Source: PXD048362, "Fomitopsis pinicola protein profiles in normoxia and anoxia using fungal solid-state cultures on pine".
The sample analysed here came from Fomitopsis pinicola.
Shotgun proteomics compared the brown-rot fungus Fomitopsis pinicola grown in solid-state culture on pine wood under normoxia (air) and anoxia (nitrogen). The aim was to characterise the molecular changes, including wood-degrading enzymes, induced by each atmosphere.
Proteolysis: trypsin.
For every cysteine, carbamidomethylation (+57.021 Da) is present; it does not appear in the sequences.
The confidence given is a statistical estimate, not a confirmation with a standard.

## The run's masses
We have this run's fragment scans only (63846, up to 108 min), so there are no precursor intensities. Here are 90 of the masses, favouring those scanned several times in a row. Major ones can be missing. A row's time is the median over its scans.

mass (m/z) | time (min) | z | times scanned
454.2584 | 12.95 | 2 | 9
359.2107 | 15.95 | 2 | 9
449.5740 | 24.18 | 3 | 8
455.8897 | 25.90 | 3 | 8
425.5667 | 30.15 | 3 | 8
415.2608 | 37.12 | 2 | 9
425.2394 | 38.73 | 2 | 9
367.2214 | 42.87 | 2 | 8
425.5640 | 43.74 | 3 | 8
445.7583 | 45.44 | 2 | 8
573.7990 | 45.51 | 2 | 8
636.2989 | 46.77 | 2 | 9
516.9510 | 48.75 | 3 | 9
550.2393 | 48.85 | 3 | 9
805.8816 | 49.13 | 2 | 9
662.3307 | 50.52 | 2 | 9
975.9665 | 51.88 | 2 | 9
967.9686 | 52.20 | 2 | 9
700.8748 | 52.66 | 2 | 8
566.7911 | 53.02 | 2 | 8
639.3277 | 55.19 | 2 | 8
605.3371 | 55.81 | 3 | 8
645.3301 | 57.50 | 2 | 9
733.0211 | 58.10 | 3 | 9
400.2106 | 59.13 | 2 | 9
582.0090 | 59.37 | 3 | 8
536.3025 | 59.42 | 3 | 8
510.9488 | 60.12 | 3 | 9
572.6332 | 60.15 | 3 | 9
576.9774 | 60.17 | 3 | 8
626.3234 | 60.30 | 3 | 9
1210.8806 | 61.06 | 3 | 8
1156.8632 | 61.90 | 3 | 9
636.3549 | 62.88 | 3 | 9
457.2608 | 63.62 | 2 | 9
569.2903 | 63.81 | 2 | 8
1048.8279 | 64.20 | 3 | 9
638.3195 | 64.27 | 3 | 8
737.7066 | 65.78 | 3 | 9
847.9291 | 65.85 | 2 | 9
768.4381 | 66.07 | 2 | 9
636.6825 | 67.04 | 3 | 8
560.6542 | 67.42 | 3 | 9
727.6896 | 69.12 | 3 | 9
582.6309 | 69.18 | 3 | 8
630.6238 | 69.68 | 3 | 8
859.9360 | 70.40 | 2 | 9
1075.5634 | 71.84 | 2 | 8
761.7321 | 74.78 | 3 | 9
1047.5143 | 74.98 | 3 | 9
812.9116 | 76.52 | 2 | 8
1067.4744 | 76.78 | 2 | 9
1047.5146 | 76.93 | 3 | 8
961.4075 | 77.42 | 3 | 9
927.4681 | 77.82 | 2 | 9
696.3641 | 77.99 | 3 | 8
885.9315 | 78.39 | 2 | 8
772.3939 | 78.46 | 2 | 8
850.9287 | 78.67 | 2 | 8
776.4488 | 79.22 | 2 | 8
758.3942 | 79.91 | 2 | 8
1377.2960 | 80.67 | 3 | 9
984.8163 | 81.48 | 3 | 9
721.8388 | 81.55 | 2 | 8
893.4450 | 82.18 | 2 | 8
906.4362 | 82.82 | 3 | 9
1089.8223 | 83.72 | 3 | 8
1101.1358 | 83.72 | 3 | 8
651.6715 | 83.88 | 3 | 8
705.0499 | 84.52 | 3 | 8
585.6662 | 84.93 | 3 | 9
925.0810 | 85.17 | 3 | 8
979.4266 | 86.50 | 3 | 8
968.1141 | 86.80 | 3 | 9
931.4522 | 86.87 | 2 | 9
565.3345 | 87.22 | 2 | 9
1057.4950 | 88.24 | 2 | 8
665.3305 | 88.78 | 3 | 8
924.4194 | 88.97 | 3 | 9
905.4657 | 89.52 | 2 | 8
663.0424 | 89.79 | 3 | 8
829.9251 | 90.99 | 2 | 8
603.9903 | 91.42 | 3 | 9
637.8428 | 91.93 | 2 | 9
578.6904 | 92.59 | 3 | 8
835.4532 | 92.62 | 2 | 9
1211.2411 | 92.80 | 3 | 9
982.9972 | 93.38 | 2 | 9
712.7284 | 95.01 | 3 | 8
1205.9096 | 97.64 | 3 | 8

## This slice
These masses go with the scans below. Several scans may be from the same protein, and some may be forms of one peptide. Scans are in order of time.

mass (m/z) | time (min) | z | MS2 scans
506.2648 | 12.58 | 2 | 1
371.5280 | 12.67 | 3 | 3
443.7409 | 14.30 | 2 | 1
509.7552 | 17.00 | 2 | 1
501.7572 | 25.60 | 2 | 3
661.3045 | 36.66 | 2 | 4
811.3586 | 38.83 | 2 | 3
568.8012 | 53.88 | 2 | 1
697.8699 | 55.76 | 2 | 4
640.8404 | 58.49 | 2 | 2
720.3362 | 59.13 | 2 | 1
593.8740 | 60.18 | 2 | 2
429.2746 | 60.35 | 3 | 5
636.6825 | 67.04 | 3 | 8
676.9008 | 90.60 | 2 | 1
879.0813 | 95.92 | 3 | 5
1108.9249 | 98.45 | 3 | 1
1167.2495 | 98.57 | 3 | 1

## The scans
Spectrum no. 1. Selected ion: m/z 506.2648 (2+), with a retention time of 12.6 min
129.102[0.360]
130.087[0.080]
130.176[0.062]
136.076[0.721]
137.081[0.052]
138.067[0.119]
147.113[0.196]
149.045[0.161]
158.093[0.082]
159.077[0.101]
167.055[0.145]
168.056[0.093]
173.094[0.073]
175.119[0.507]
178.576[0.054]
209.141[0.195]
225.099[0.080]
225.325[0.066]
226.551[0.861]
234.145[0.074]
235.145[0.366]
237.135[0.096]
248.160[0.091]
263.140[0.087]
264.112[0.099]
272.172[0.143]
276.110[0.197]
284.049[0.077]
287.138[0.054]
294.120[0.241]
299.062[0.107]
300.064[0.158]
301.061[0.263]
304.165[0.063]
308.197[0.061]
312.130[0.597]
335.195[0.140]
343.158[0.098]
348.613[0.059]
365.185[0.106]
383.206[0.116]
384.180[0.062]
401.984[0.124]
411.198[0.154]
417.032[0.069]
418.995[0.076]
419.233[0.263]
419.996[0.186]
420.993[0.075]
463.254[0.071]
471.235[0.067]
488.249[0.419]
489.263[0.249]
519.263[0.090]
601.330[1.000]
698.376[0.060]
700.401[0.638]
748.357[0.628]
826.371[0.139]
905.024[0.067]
Potential peptides: {"SSHVLSPER": 0.99}
Source protein: Uricase (FOMPIDRAFT_1026455, S8EVI9, Fomitopsis schrenkii)
Assignments: 601.330 is y(5), 700.401 is y(6), 312.130 is b(3), 175.119 is y(1), 488.249 is y(4), 419.233 is y(7)^2+, 294.120 is b(3)-18, 411.198 is b(4), 383.206 is y(3)-18, 158.093 is y(1)-17, 304.165 is y(2), 287.138 is y(2)-17

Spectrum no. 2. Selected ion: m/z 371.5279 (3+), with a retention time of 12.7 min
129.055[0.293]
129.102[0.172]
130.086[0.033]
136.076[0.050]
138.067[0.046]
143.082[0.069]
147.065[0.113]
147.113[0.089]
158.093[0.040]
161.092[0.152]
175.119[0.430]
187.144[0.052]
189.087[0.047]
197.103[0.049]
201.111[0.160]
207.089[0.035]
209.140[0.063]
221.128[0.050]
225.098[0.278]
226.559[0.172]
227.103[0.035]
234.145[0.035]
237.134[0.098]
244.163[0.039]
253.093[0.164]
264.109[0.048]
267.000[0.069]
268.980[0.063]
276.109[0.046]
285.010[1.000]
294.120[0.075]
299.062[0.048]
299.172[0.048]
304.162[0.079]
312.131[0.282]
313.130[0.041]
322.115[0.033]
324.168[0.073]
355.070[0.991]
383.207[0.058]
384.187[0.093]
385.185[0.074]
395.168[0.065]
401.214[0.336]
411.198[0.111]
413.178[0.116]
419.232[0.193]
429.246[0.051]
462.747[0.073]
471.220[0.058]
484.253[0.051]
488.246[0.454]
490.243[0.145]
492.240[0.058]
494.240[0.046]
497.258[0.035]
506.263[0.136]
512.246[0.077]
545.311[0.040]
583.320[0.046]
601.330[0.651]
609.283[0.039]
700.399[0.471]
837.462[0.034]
Relative to scan 1, the neutral mass is about 101.05 Da heavier. Shared peaks include that scan's y(1), y(2), y(4), y(5), y(6) and y(7)^2+. Shifted by that mass: that scan's b(3) to 413.178 (b(4) here), b(4) to 512.246 (b(5) here).
Potential peptides: {"TSSHVLSPER": 0.99}
Source protein: Uricase (FOMPIDRAFT_1026455, S8EVI9, Fomitopsis schrenkii)
Assignments: 601.330 is y(5), 700.399 is y(6), 488.246 is y(4), 175.119 is y(1), 401.214 is y(3), 312.131 is internal SSH, 225.098 is internal SH, 419.232 is y(7)^2+, 201.111 is y(3)^2+, 161.092 is a(2), 506.263 is y(9)^2+, 413.178 is b(4), 411.198 is internal SSHV, 237.134 is internal HV, 384.187 is y(3)-17, 304.162 is y(2), 512.246 is b(5), 294.120 is internal SSH-18, 385.185 is a(4), 462.747 is y(8)^2+, 324.168 is internal SHV, 395.168 is b(4)-18, 209.140 is internal HV-28, 471.220 is y(4)-17, 383.207 is y(3)-18, 484.253 is a(5), 197.103 is internal SH-28, 189.087 is b(2), 583.320 is y(5)-18, 494.240 is b(5)-18, 158.093 is y(1)-17, 227.103 is internal PE, 497.258 is y(9)-18^2+, 207.089 is internal SH-18, 837.462 is y(7)

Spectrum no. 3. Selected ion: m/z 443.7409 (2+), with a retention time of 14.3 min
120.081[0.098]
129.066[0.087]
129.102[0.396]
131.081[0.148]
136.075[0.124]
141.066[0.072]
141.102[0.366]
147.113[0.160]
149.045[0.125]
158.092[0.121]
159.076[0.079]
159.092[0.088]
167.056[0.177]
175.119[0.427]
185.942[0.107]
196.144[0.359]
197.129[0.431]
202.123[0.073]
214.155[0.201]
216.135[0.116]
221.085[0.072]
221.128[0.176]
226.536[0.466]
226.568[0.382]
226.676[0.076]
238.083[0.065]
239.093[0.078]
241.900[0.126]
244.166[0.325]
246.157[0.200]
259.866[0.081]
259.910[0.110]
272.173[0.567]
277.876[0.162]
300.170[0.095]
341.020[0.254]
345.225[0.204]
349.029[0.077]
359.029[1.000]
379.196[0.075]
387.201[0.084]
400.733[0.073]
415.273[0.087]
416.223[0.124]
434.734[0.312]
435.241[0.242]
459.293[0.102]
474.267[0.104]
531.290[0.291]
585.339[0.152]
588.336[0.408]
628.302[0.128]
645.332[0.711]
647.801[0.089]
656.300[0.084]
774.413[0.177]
Potential peptides: {"QLNGEVAR": 0.99}
Source protein: Protein kinase domain-containing protein (FOMPIDRAFT_1154493, S8ESK7, Fomitopsis schrenkii)
Assignments: 645.332 is y(6), 175.119 is y(1), 434.734 is precursor-18^2+, 531.290 is y(5), 345.225 is y(3), 214.155 is a(2), 246.157 is y(2), 628.302 is y(6)-17, 158.092 is y(1)-17, 474.267 is y(4)

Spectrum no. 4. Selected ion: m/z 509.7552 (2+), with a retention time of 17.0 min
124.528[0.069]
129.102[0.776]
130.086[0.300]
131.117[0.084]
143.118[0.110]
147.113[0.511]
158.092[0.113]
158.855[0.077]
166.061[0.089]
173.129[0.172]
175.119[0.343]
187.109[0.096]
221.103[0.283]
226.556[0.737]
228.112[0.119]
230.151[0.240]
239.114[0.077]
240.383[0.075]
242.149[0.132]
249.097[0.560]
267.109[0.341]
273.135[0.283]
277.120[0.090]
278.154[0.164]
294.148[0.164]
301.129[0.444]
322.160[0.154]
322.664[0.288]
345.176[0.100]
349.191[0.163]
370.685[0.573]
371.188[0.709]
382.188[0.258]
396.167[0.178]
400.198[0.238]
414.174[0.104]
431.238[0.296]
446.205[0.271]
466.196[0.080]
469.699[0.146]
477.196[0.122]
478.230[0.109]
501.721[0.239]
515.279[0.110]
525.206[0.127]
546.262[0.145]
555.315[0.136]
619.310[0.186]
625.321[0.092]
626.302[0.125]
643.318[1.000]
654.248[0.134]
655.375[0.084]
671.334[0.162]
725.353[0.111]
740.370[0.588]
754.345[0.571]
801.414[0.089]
Potential peptides: {"HYVPIDM[+15.9949]K": 0.98}
Source protein: Uricase (FOMPIDRAFT_1026455, S8EVI9, Fomitopsis schrenkii)
Assignments: 129.102 is y(1)-18, 147.113 is y(1), 301.129 is b(2), 130.086 is y(1)-17, 273.135 is a(2), 382.188 is b(3)-18, 230.151 is y(2)-64, 400.198 is b(3), 619.310 is y(5), 294.148 is y(2), 555.315 is y(5)-64, 345.176 is y(3)-64, 277.120 is y(2)-17
Apparently also in the isolation window: EHFEEAMK, 2+, precursor 510.73. Ions: 267.109 is b(2), 278.154 is y(2), 349.191 is y(3), 414.174 is b(3), 478.230 is y(4), 754.345 is y(6)

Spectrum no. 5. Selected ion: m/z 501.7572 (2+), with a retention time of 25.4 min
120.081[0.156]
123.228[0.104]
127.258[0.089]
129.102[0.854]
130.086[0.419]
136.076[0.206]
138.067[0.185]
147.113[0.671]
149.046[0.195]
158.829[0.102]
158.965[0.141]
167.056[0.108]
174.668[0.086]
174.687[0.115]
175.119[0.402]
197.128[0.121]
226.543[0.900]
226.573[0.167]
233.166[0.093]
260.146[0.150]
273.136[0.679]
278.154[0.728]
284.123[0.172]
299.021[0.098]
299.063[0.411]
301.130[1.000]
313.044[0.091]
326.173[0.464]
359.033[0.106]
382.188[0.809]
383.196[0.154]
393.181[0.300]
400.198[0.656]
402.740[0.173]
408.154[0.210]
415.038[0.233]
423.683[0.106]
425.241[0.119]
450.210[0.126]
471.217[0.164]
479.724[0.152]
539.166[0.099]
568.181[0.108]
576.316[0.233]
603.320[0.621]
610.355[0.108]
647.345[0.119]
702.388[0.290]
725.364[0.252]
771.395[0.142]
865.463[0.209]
Relative to scan 4, this peptide measures about 16.00 Da lighter. The peaks in common include that scan's b(2), b(3) and y(1). Moved by the same mass: that scan's y(2) to 278.154, y(5) to 603.320.
Potential peptides: {"HYVPIDMK": 0.99}
Source protein: Uricase (FOMPIDRAFT_1026455, S8EVI9, Fomitopsis schrenkii)
Assignments: 301.130 is b(2), 129.102 is y(1)-18, 382.188 is b(3)-18, 278.154 is y(2), 273.136 is a(2), 147.113 is y(1), 400.198 is b(3), 603.320 is y(5), 326.173 is internal PID, 130.086 is y(1)-17, 393.181 is y(3), 702.388 is y(6), 725.364 is b(6), 136.076 is imm Y, 260.146 is y(2)-18, 197.128 is internal VP, 425.241 is internal VPID

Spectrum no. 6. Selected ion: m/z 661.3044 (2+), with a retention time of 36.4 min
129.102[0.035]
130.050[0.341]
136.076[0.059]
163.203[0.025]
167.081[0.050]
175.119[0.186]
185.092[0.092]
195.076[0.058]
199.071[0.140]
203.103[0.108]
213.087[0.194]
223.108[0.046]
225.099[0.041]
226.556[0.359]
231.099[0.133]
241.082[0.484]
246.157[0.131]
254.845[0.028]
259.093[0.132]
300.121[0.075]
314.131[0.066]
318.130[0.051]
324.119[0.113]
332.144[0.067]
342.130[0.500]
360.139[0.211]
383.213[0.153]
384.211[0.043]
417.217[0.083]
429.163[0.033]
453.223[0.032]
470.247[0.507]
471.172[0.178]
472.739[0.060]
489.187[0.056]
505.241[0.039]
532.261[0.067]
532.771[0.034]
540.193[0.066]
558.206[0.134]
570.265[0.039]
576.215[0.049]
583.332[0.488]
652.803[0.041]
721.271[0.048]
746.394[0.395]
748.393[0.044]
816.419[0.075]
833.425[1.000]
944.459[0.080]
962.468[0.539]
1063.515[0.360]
Potential peptides: {"[+42.0106]-SETESYLSHAR": 0.99}
Source protein: Uricase (FOMPIDRAFT_1026455, S8EVI9, Fomitopsis schrenkii)
Assignments: 833.425 is y(7), 962.468 is y(8), 470.247 is y(4), 342.130 is b(3)-18, 583.332 is y(5), 241.082 is b(2)-18, 746.394 is y(6), 1063.515 is y(9), 130.050 is b(1), 360.139 is b(3), 175.119 is y(1), 471.172 is b(4)-18, 383.213 is y(3), 558.206 is b(5)-18, 231.099 is a(2), 259.093 is b(2), 246.157 is y(2), 417.217 is y(7)^2+, 944.459 is y(8)-18, 300.121 is internal TES-18, 332.144 is a(3), 532.261 is y(9)^2+, 136.076 is imm Y, 489.187 is b(4), 318.130 is internal TES, 576.215 is b(5), 721.271 is b(6)-18, 225.099 is internal SH, 453.223 is y(4)-17

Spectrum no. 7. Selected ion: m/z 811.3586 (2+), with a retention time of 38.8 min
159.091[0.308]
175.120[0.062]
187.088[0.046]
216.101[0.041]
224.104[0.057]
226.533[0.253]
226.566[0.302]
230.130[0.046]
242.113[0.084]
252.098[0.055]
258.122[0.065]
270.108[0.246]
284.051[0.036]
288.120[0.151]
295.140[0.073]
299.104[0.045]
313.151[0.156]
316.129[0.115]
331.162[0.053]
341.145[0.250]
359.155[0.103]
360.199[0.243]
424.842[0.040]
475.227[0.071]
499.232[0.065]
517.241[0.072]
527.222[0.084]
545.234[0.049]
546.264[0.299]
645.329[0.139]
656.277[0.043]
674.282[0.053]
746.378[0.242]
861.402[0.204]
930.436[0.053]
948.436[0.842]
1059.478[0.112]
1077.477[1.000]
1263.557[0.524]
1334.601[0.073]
Potential peptides: {"EGTAWESDTVADNAR": 0.99}
Source protein: Uricase (FOMPIDRAFT_1026455, S8EVI9, Fomitopsis schrenkii)
Assignments: 1077.477 is y(10), 948.436 is y(9), 1263.557 is y(11), 159.091 is imm W, 546.264 is y(5), 341.145 is b(4)-18, 270.108 is b(3)-18, 360.199 is y(3), 746.378 is y(7), 861.402 is y(8), 288.120 is b(3), 645.329 is y(6), 316.129 is internal WE, 1059.478 is y(10)-18, 359.155 is b(4), 527.222 is b(5)-18, 1334.601 is y(12), 517.241 is a(5), 475.227 is y(4), 258.122 is internal AW, 175.120 is y(1), 930.436 is y(9)-18, 331.162 is a(4), 674.282 is b(6), 545.234 is b(5), 230.130 is internal AW-28, 656.277 is b(6)-18

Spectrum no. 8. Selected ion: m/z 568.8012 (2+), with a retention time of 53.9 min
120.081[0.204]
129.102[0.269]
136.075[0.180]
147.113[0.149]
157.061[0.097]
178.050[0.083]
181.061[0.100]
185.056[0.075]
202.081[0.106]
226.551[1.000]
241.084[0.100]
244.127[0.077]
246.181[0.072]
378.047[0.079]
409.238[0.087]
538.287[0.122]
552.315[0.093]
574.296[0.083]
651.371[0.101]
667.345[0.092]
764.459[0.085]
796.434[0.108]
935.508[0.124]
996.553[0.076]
Potential peptides: {"SNGNLLEYVK": 0.99}
Source protein: Protein kinase domain-containing protein (FOMPIDRAFT_1154493, S8ESK7, Fomitopsis schrenkii)
Assignments: 129.102 is y(1)-18, 136.075 is imm Y, 147.113 is y(1), 935.508 is y(8), 538.287 is y(4), 202.081 is b(2), 651.371 is y(5), 409.238 is y(3), 764.459 is y(6), 185.056 is b(2)-17, 246.181 is y(2)

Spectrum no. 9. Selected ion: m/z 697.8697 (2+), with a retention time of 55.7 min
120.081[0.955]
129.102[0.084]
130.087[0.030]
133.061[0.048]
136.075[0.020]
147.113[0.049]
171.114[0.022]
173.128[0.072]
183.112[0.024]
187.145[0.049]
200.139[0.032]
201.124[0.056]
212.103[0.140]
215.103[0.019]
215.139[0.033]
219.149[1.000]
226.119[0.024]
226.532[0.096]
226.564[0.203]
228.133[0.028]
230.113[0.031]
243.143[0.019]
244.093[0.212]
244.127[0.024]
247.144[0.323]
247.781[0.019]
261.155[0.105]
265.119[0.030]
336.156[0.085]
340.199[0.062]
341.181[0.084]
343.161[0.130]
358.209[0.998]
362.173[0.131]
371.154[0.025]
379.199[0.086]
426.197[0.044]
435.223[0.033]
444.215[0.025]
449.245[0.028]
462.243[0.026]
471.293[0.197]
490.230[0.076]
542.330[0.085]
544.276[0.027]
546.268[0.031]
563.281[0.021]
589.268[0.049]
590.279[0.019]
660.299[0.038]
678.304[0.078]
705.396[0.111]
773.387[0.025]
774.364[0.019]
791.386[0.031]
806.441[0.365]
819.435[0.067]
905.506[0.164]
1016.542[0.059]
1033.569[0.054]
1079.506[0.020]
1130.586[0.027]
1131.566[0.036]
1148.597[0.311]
Potential peptides: {"FVDQVTYALPNK": 0.99}
Source protein: Uricase (FOMPIDRAFT_1026455, S8EVI9, Fomitopsis schrenkii)
Assignments: 219.149 is a(2), 358.209 is y(3), 120.081 is imm F, 806.441 is y(7), 247.144 is b(2), 1148.597 is y(10), 244.093 is internal DQ, 471.293 is y(4), 905.506 is y(8), 212.103 is internal PN, 362.173 is b(3), 343.161 is internal VDQ, 705.396 is y(6), 261.155 is y(2), 542.330 is y(5), 336.156 is internal TYA, 129.102 is y(1)-18, 341.181 is y(3)-17, 490.230 is b(4), 173.128 is internal VT-28, 340.199 is y(3)-18, 1016.542 is y(9)-17, 201.124 is internal VT, 1033.569 is y(9), 147.113 is y(1), 1131.566 is y(10)-17, 435.223 is internal VTYA, 200.139 is internal QV-28, 265.119 is internal TY, 130.087 is y(1)-17, 228.133 is internal QV, 1130.586 is y(10)-18, 244.127 is y(2)-17, 183.112 is internal VT-18, 136.075 is imm Y, 243.143 is y(2)-18, 215.103 is internal VD

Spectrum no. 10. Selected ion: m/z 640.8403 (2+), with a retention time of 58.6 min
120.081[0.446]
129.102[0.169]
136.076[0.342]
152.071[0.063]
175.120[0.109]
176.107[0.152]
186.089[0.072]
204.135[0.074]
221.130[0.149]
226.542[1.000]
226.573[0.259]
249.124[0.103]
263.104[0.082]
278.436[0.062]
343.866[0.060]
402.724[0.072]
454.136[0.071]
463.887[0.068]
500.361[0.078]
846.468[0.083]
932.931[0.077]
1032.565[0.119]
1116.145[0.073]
Potential peptides: {"FTSVEIDATLGK": 0.90}
Source protein: Uricase (FOMPIDRAFT_1026455, S8EVI9, Fomitopsis schrenkii)
Assignments: 120.081 is imm F, 129.102 is y(1)-18, 221.130 is a(2), 1032.565 is y(10), 249.124 is b(2), 846.468 is y(8), 204.135 is y(2)

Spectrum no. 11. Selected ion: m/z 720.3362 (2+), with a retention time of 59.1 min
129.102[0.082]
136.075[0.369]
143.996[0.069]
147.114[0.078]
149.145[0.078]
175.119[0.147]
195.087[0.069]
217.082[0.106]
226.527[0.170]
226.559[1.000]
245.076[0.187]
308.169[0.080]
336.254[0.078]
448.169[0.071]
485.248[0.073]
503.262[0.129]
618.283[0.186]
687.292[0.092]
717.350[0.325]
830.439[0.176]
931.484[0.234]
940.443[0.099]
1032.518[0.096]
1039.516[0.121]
Potential peptides: {"DEYTTLVDVNDR": 0.99}
Source protein: Uricase (FOMPIDRAFT_1026455, S8EVI9, Fomitopsis schrenkii)
Assignments: 136.075 is imm Y, 717.350 is y(6), 931.484 is y(8), 245.076 is b(2), 618.283 is y(5), 830.439 is y(7), 175.119 is y(1), 503.262 is y(4), 217.082 is a(2), 1032.518 is y(9), 485.248 is y(4)-18

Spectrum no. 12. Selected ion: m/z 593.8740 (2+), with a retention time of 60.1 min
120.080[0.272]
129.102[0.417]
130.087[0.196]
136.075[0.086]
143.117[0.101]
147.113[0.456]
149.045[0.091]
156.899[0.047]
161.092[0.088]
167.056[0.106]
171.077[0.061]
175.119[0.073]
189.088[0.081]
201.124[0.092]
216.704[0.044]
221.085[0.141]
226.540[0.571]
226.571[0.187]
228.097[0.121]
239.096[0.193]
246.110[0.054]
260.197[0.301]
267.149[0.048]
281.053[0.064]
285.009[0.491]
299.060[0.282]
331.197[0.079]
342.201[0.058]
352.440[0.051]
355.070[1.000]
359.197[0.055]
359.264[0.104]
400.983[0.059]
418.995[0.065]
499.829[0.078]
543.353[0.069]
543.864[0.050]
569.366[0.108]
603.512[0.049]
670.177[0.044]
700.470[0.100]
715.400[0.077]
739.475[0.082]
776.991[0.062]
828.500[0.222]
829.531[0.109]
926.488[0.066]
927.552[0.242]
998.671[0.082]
Potential peptides: {"TSGIKDLLVLK": 0.99}
Source protein: Uricase (FOMPIDRAFT_1026455, S8EVI9, Fomitopsis schrenkii)
Assignments: 147.113 is y(1), 129.102 is y(1)-18, 260.197 is y(2), 927.552 is b(9), 130.087 is y(1)-17, 228.097 is b(3)-18, 359.264 is y(3), 700.470 is y(6), 161.092 is a(2), 998.671 is y(9), 189.088 is b(2), 331.197 is a(4), 499.829 is y(9)^2+, 715.400 is b(7), 543.353 is y(10)^2+, 171.077 is b(2)-18, 342.201 is internal DLL, 359.197 is b(4), 246.110 is b(3)

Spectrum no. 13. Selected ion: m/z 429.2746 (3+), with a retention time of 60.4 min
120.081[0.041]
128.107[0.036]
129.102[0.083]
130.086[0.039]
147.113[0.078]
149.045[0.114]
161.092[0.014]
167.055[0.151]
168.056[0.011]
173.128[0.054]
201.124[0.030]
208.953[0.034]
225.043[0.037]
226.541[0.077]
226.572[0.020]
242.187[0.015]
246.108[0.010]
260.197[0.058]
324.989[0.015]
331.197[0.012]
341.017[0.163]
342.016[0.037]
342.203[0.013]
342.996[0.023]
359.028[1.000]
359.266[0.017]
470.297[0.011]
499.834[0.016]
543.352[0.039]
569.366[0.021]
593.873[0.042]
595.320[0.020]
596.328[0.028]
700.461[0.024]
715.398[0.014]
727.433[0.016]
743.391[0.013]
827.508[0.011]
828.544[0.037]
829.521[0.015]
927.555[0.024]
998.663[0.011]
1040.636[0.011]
Relative to scan 12, the neutral mass is about 99.07 Da heavier. Recurring here: scan 12's y(1), y(2), y(3), y(6), y(9), y(9)^2+ and y(10)^2+.
Potential peptides: {"VTSGIKDLLVLK": 0.99}
Source protein: Uricase (FOMPIDRAFT_1026455, S8EVI9, Fomitopsis schrenkii)
Assignments: 129.102 is y(1)-18, 147.113 is y(1), 260.197 is y(2), 173.128 is a(2), 593.873 is y(11)^2+, 543.352 is y(10)^2+, 130.086 is y(1)-17, 201.124 is b(2), 927.555 is b(9), 700.461 is y(6), 359.266 is y(3), 499.834 is y(9)^2+, 242.187 is y(2)-18, 998.663 is y(9)

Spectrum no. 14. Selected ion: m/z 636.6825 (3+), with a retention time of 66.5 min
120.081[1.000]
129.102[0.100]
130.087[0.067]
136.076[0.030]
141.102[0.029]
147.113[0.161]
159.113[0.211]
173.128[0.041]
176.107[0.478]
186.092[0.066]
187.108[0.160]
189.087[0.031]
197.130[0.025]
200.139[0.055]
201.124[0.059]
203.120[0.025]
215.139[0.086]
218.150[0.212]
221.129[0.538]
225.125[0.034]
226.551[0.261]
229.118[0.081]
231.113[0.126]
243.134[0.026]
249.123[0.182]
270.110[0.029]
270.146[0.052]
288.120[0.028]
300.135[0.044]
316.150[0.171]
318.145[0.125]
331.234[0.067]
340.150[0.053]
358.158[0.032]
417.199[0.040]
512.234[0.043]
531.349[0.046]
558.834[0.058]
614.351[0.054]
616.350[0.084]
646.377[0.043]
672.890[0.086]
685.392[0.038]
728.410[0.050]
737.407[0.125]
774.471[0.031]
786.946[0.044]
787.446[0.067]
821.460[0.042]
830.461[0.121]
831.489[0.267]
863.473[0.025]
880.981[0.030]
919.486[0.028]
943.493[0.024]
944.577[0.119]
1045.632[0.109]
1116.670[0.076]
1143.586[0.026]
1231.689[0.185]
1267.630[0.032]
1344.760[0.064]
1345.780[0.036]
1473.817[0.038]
Compared with scan 10, this peptide measures about 627.36 Da heavier. Shared peaks include scan 10's b(2). Moved by the same mass: scan 10's y(2) to 831.489 (y(8) here), y(8) to 1473.817 (y(14) here).
Potential peptides: {"FTSVEIDATLGKDSIIAK": 0.99}
Source protein: Uricase (FOMPIDRAFT_1026455, S8EVI9, Fomitopsis schrenkii)
Assignments: 120.081 is imm F, 221.129 is a(2), 831.489 is y(8), 218.150 is y(2), 159.113 is internal SV-28, 1231.689 is y(12), 249.123 is b(2), 316.150 is internal SVE, 147.113 is y(1), 187.108 is internal SV, 231.113 is b(2)-18, 318.145 is b(3)-18, 737.407 is y(14)^2+, 830.461 is y(16)^2+, 944.577 is y(9), 1045.632 is y(10), 129.102 is y(1)-18, 215.139 is internal TL, 672.890 is y(13)^2+, 616.350 is y(12)^2+, 229.118 is internal VE, 1116.670 is y(11), 130.087 is y(1)-17, 331.234 is y(3), 787.446 is y(15)^2+ 13C, 201.124 is y(2)-17, 558.834 is y(11)^2+, 200.139 is y(2)-18, 340.150 is internal EID-18, 728.410 is y(14)-18^2+, 531.349 is y(5), 786.946 is y(15)^2+, 646.377 is y(6), 821.460 is y(16)-18^2+, 417.199 is internal TSVE, 1473.817 is y(14), 225.125 is internal EI-18, 358.158 is internal EID, 189.087 is internal TS, 774.471 is y(7), 880.981 is y(17)^2+, 270.110 is internal DAT-18, 288.120 is internal DAT, 243.134 is internal EI, 197.130 is internal TL-18

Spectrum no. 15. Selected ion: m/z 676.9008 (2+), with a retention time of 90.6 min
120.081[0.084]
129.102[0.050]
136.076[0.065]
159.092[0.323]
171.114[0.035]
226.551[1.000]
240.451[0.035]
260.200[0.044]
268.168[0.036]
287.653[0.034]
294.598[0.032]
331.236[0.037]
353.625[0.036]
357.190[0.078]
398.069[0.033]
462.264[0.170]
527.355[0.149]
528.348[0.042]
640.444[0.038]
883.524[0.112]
Potential peptides: {"GLWLNEIPVALK": 0.99}
Source protein: Protein kinase domain-containing protein (FOMPIDRAFT_1154493, S8ESK7, Fomitopsis schrenkii)
Assignments: 159.092 is imm W, 527.355 is y(5), 883.524 is y(8), 357.190 is b(3), 129.102 is y(1)-18, 260.200 is y(2), 640.444 is y(6), 331.236 is y(3), 268.168 is internal PVA, 171.114 is b(2)

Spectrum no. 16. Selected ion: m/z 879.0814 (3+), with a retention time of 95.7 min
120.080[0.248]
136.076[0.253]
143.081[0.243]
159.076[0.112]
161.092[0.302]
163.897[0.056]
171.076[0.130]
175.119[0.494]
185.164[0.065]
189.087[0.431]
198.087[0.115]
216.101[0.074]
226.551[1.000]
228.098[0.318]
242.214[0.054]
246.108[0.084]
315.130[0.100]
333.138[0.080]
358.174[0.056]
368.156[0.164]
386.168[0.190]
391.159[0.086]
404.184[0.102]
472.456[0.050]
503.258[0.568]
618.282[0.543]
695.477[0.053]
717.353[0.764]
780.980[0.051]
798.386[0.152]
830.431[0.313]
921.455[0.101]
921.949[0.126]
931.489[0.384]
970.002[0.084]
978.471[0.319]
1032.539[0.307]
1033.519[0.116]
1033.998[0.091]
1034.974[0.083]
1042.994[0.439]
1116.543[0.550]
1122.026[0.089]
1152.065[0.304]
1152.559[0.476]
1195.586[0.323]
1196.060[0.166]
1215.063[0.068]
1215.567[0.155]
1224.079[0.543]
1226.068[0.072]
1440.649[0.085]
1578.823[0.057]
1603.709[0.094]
Relative to scan 11, the neutral mass is about 1195.56 Da heavier. The peaks in common include that scan's y(1), y(4), y(5), y(6), y(7), y(8) and y(9). Moved by the same mass: that scan's b(2) to 1440.649 (b(13) here).
Potential peptides: {"STGSAFENFVRDEYTTLVDVNDR": 0.99}
Source protein: Uricase (FOMPIDRAFT_1026455, S8EVI9, Fomitopsis schrenkii)
Assignments: 717.353 is y(6), 503.258 is y(4), 1116.543 is b(20)^2+, 1224.079 is y(21)^2+, 618.282 is y(5), 175.119 is y(1), 1152.559 is y(19)^2+ 13C, 1042.994 is y(17)^2+, 189.087 is b(2), 931.489 is y(8), 1195.586 is y(10), 978.471 is y(16)^2+, 228.098 is b(3)-18, 830.431 is y(7), 1032.539 is y(9), 1152.065 is y(19)^2+, 161.092 is a(2), 136.076 is imm Y, 120.080 is imm F, 386.168 is b(5)-18, 1215.567 is y(21)-17^2+, 798.386 is y(13)^2+, 171.076 is b(2)-18, 921.949 is y(15)^2+ 13C, 159.076 is internal TG, 404.184 is b(5), 921.455 is y(15)^2+, 315.130 is b(4)-18, 1603.709 is b(14), 1033.998 is y(17)-18^2+, 391.159 is internal FEN, 1440.649 is b(13), 246.108 is b(3), 333.138 is b(4), 1215.063 is y(21)-18^2+

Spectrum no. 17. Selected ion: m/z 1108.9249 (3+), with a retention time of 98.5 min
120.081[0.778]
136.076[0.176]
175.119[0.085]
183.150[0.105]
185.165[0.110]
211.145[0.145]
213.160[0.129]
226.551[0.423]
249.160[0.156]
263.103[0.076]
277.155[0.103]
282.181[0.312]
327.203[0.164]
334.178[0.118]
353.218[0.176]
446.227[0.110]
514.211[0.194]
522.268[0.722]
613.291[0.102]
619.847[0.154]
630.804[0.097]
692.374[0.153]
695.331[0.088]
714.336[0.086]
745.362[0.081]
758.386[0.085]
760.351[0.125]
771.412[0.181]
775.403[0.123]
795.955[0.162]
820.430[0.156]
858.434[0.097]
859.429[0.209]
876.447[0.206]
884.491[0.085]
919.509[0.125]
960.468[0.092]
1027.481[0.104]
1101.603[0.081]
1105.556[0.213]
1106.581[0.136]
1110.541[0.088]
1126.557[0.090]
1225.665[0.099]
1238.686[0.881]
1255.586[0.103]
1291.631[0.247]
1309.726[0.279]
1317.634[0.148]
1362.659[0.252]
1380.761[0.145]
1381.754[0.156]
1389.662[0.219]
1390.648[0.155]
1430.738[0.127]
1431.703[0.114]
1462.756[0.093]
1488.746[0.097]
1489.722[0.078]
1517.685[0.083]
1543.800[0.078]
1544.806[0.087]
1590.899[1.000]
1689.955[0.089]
Potential peptides: {"YIGIDNVTPSEAEVFVPLAAPSGLISATISRH": 0.90}
Source protein: Uricase (FOMPIDRAFT_1026455, S8EVI9, Fomitopsis schrenkii)
Assignments: 1590.899 is y(16), 1238.686 is y(12), 120.081 is imm F, 282.181 is internal PLA, 1309.726 is y(13), 1389.662 is b(13), 859.429 is b(8)-17, 876.447 is b(8), 771.412 is y(7), 136.076 is imm Y, 353.218 is internal PLAA, 795.955 is y(16)^2+, 249.160 is a(2), 1381.754 is y(14) 13C, 619.847 is y(12)^2+, 1380.761 is y(14), 211.145 is internal PL, 1430.738 is y(28)-18^2+, 775.403 is b(7), 334.178 is b(3), 183.150 is internal PL-28, 277.155 is b(2), 858.434 is b(8)-18, 1689.955 is y(17), 884.491 is y(8)

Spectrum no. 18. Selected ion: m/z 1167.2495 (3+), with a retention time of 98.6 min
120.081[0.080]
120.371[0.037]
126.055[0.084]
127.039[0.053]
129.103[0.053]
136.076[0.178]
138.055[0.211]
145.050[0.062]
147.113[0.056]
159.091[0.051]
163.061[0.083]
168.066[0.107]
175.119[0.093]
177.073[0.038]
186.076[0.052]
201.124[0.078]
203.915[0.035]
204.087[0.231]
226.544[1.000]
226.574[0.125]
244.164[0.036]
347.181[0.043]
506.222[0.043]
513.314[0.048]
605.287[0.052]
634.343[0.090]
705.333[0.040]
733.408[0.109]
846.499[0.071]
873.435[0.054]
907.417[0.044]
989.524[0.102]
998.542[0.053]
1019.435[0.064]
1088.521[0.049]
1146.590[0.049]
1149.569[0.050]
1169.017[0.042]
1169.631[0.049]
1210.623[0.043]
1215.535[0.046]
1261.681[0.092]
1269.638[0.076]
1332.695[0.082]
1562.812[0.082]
Potential peptides: {"VVEYNVTALVEGDIDASYTQADNSVIVATDSIK": 0.90}
Source protein: Uricase (FOMPIDRAFT_1026455, S8EVI9, Fomitopsis schrenkii)
Assignments: 136.076 is imm Y, 733.408 is y(7), 989.524 is b(9), 1261.681 is y(12), 634.343 is y(6), 1332.695 is y(13), 846.499 is y(8), 147.113 is y(1), 129.103 is y(1)-18, 605.287 is b(5)

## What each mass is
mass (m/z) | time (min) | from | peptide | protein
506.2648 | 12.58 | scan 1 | SSHVLSPER | Uricase (S8EVI9)
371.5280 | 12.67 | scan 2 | TSSHVLSPER | Uricase (S8EVI9)
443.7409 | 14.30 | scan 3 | QLNGEVAR | Protein kinase domain-containing protein (S8ESK7)
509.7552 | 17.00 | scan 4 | HYVPIDM[+15.9949]K | Uricase (S8EVI9)
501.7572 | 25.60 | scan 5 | HYVPIDMK | Uricase (S8EVI9)
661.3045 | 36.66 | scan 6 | [+42.0106]-SETESYLSHAR | Uricase (S8EVI9)
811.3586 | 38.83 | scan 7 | EGTAWESDTVADNAR | Uricase (S8EVI9)
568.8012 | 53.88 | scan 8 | SNGNLLEYVK | Protein kinase domain-containing protein (S8ESK7)
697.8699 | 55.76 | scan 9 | FVDQVTYALPNK | Uricase (S8EVI9)
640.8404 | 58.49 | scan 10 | FTSVEIDATLGK | Uricase (S8EVI9)
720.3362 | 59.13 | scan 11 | DEYTTLVDVNDR | Uricase (S8EVI9)
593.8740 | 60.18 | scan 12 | TSGIKDLLVLK | Uricase (S8EVI9)
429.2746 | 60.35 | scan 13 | VTSGIKDLLVLK | Uricase (S8EVI9)
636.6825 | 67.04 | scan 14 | FTSVEIDATLGKDSIIAK | Uricase (S8EVI9)
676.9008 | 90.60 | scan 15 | GLWLNEIPVALK | Protein kinase domain-containing protein (S8ESK7)
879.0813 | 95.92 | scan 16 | STGSAFENFVRDEYTTLVDVNDR | Uricase (S8EVI9)
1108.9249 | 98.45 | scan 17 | YIGIDNVTPSEAEVFVPLAAPSGLISATISRH | Uricase (S8EVI9)
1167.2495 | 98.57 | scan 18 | VVEYNVTALVEGDIDASYTQADNSVIVATDSIK | Uricase (S8EVI9)

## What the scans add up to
- Scans 1, 2, 4, 5, 6, 7, 9, 10, 11, 12, 13, 14, 16, 17 and 18: 14 peptides of Uricase (FOMPIDRAFT_1026455, S8EVI9, Fomitopsis schrenkii). These scans cover residues 2-12, 32-64, 73-82, 138-190, 227-241 and 273-324 of its 324 residues.
- Scans 3, 8 and 15: 3 peptides of Protein kinase domain-containing protein (FOMPIDRAFT_1154493, S8ESK7, Fomitopsis schrenkii). These scans cover residues 114-121, 138-149 and 201-210 of its 376 residues.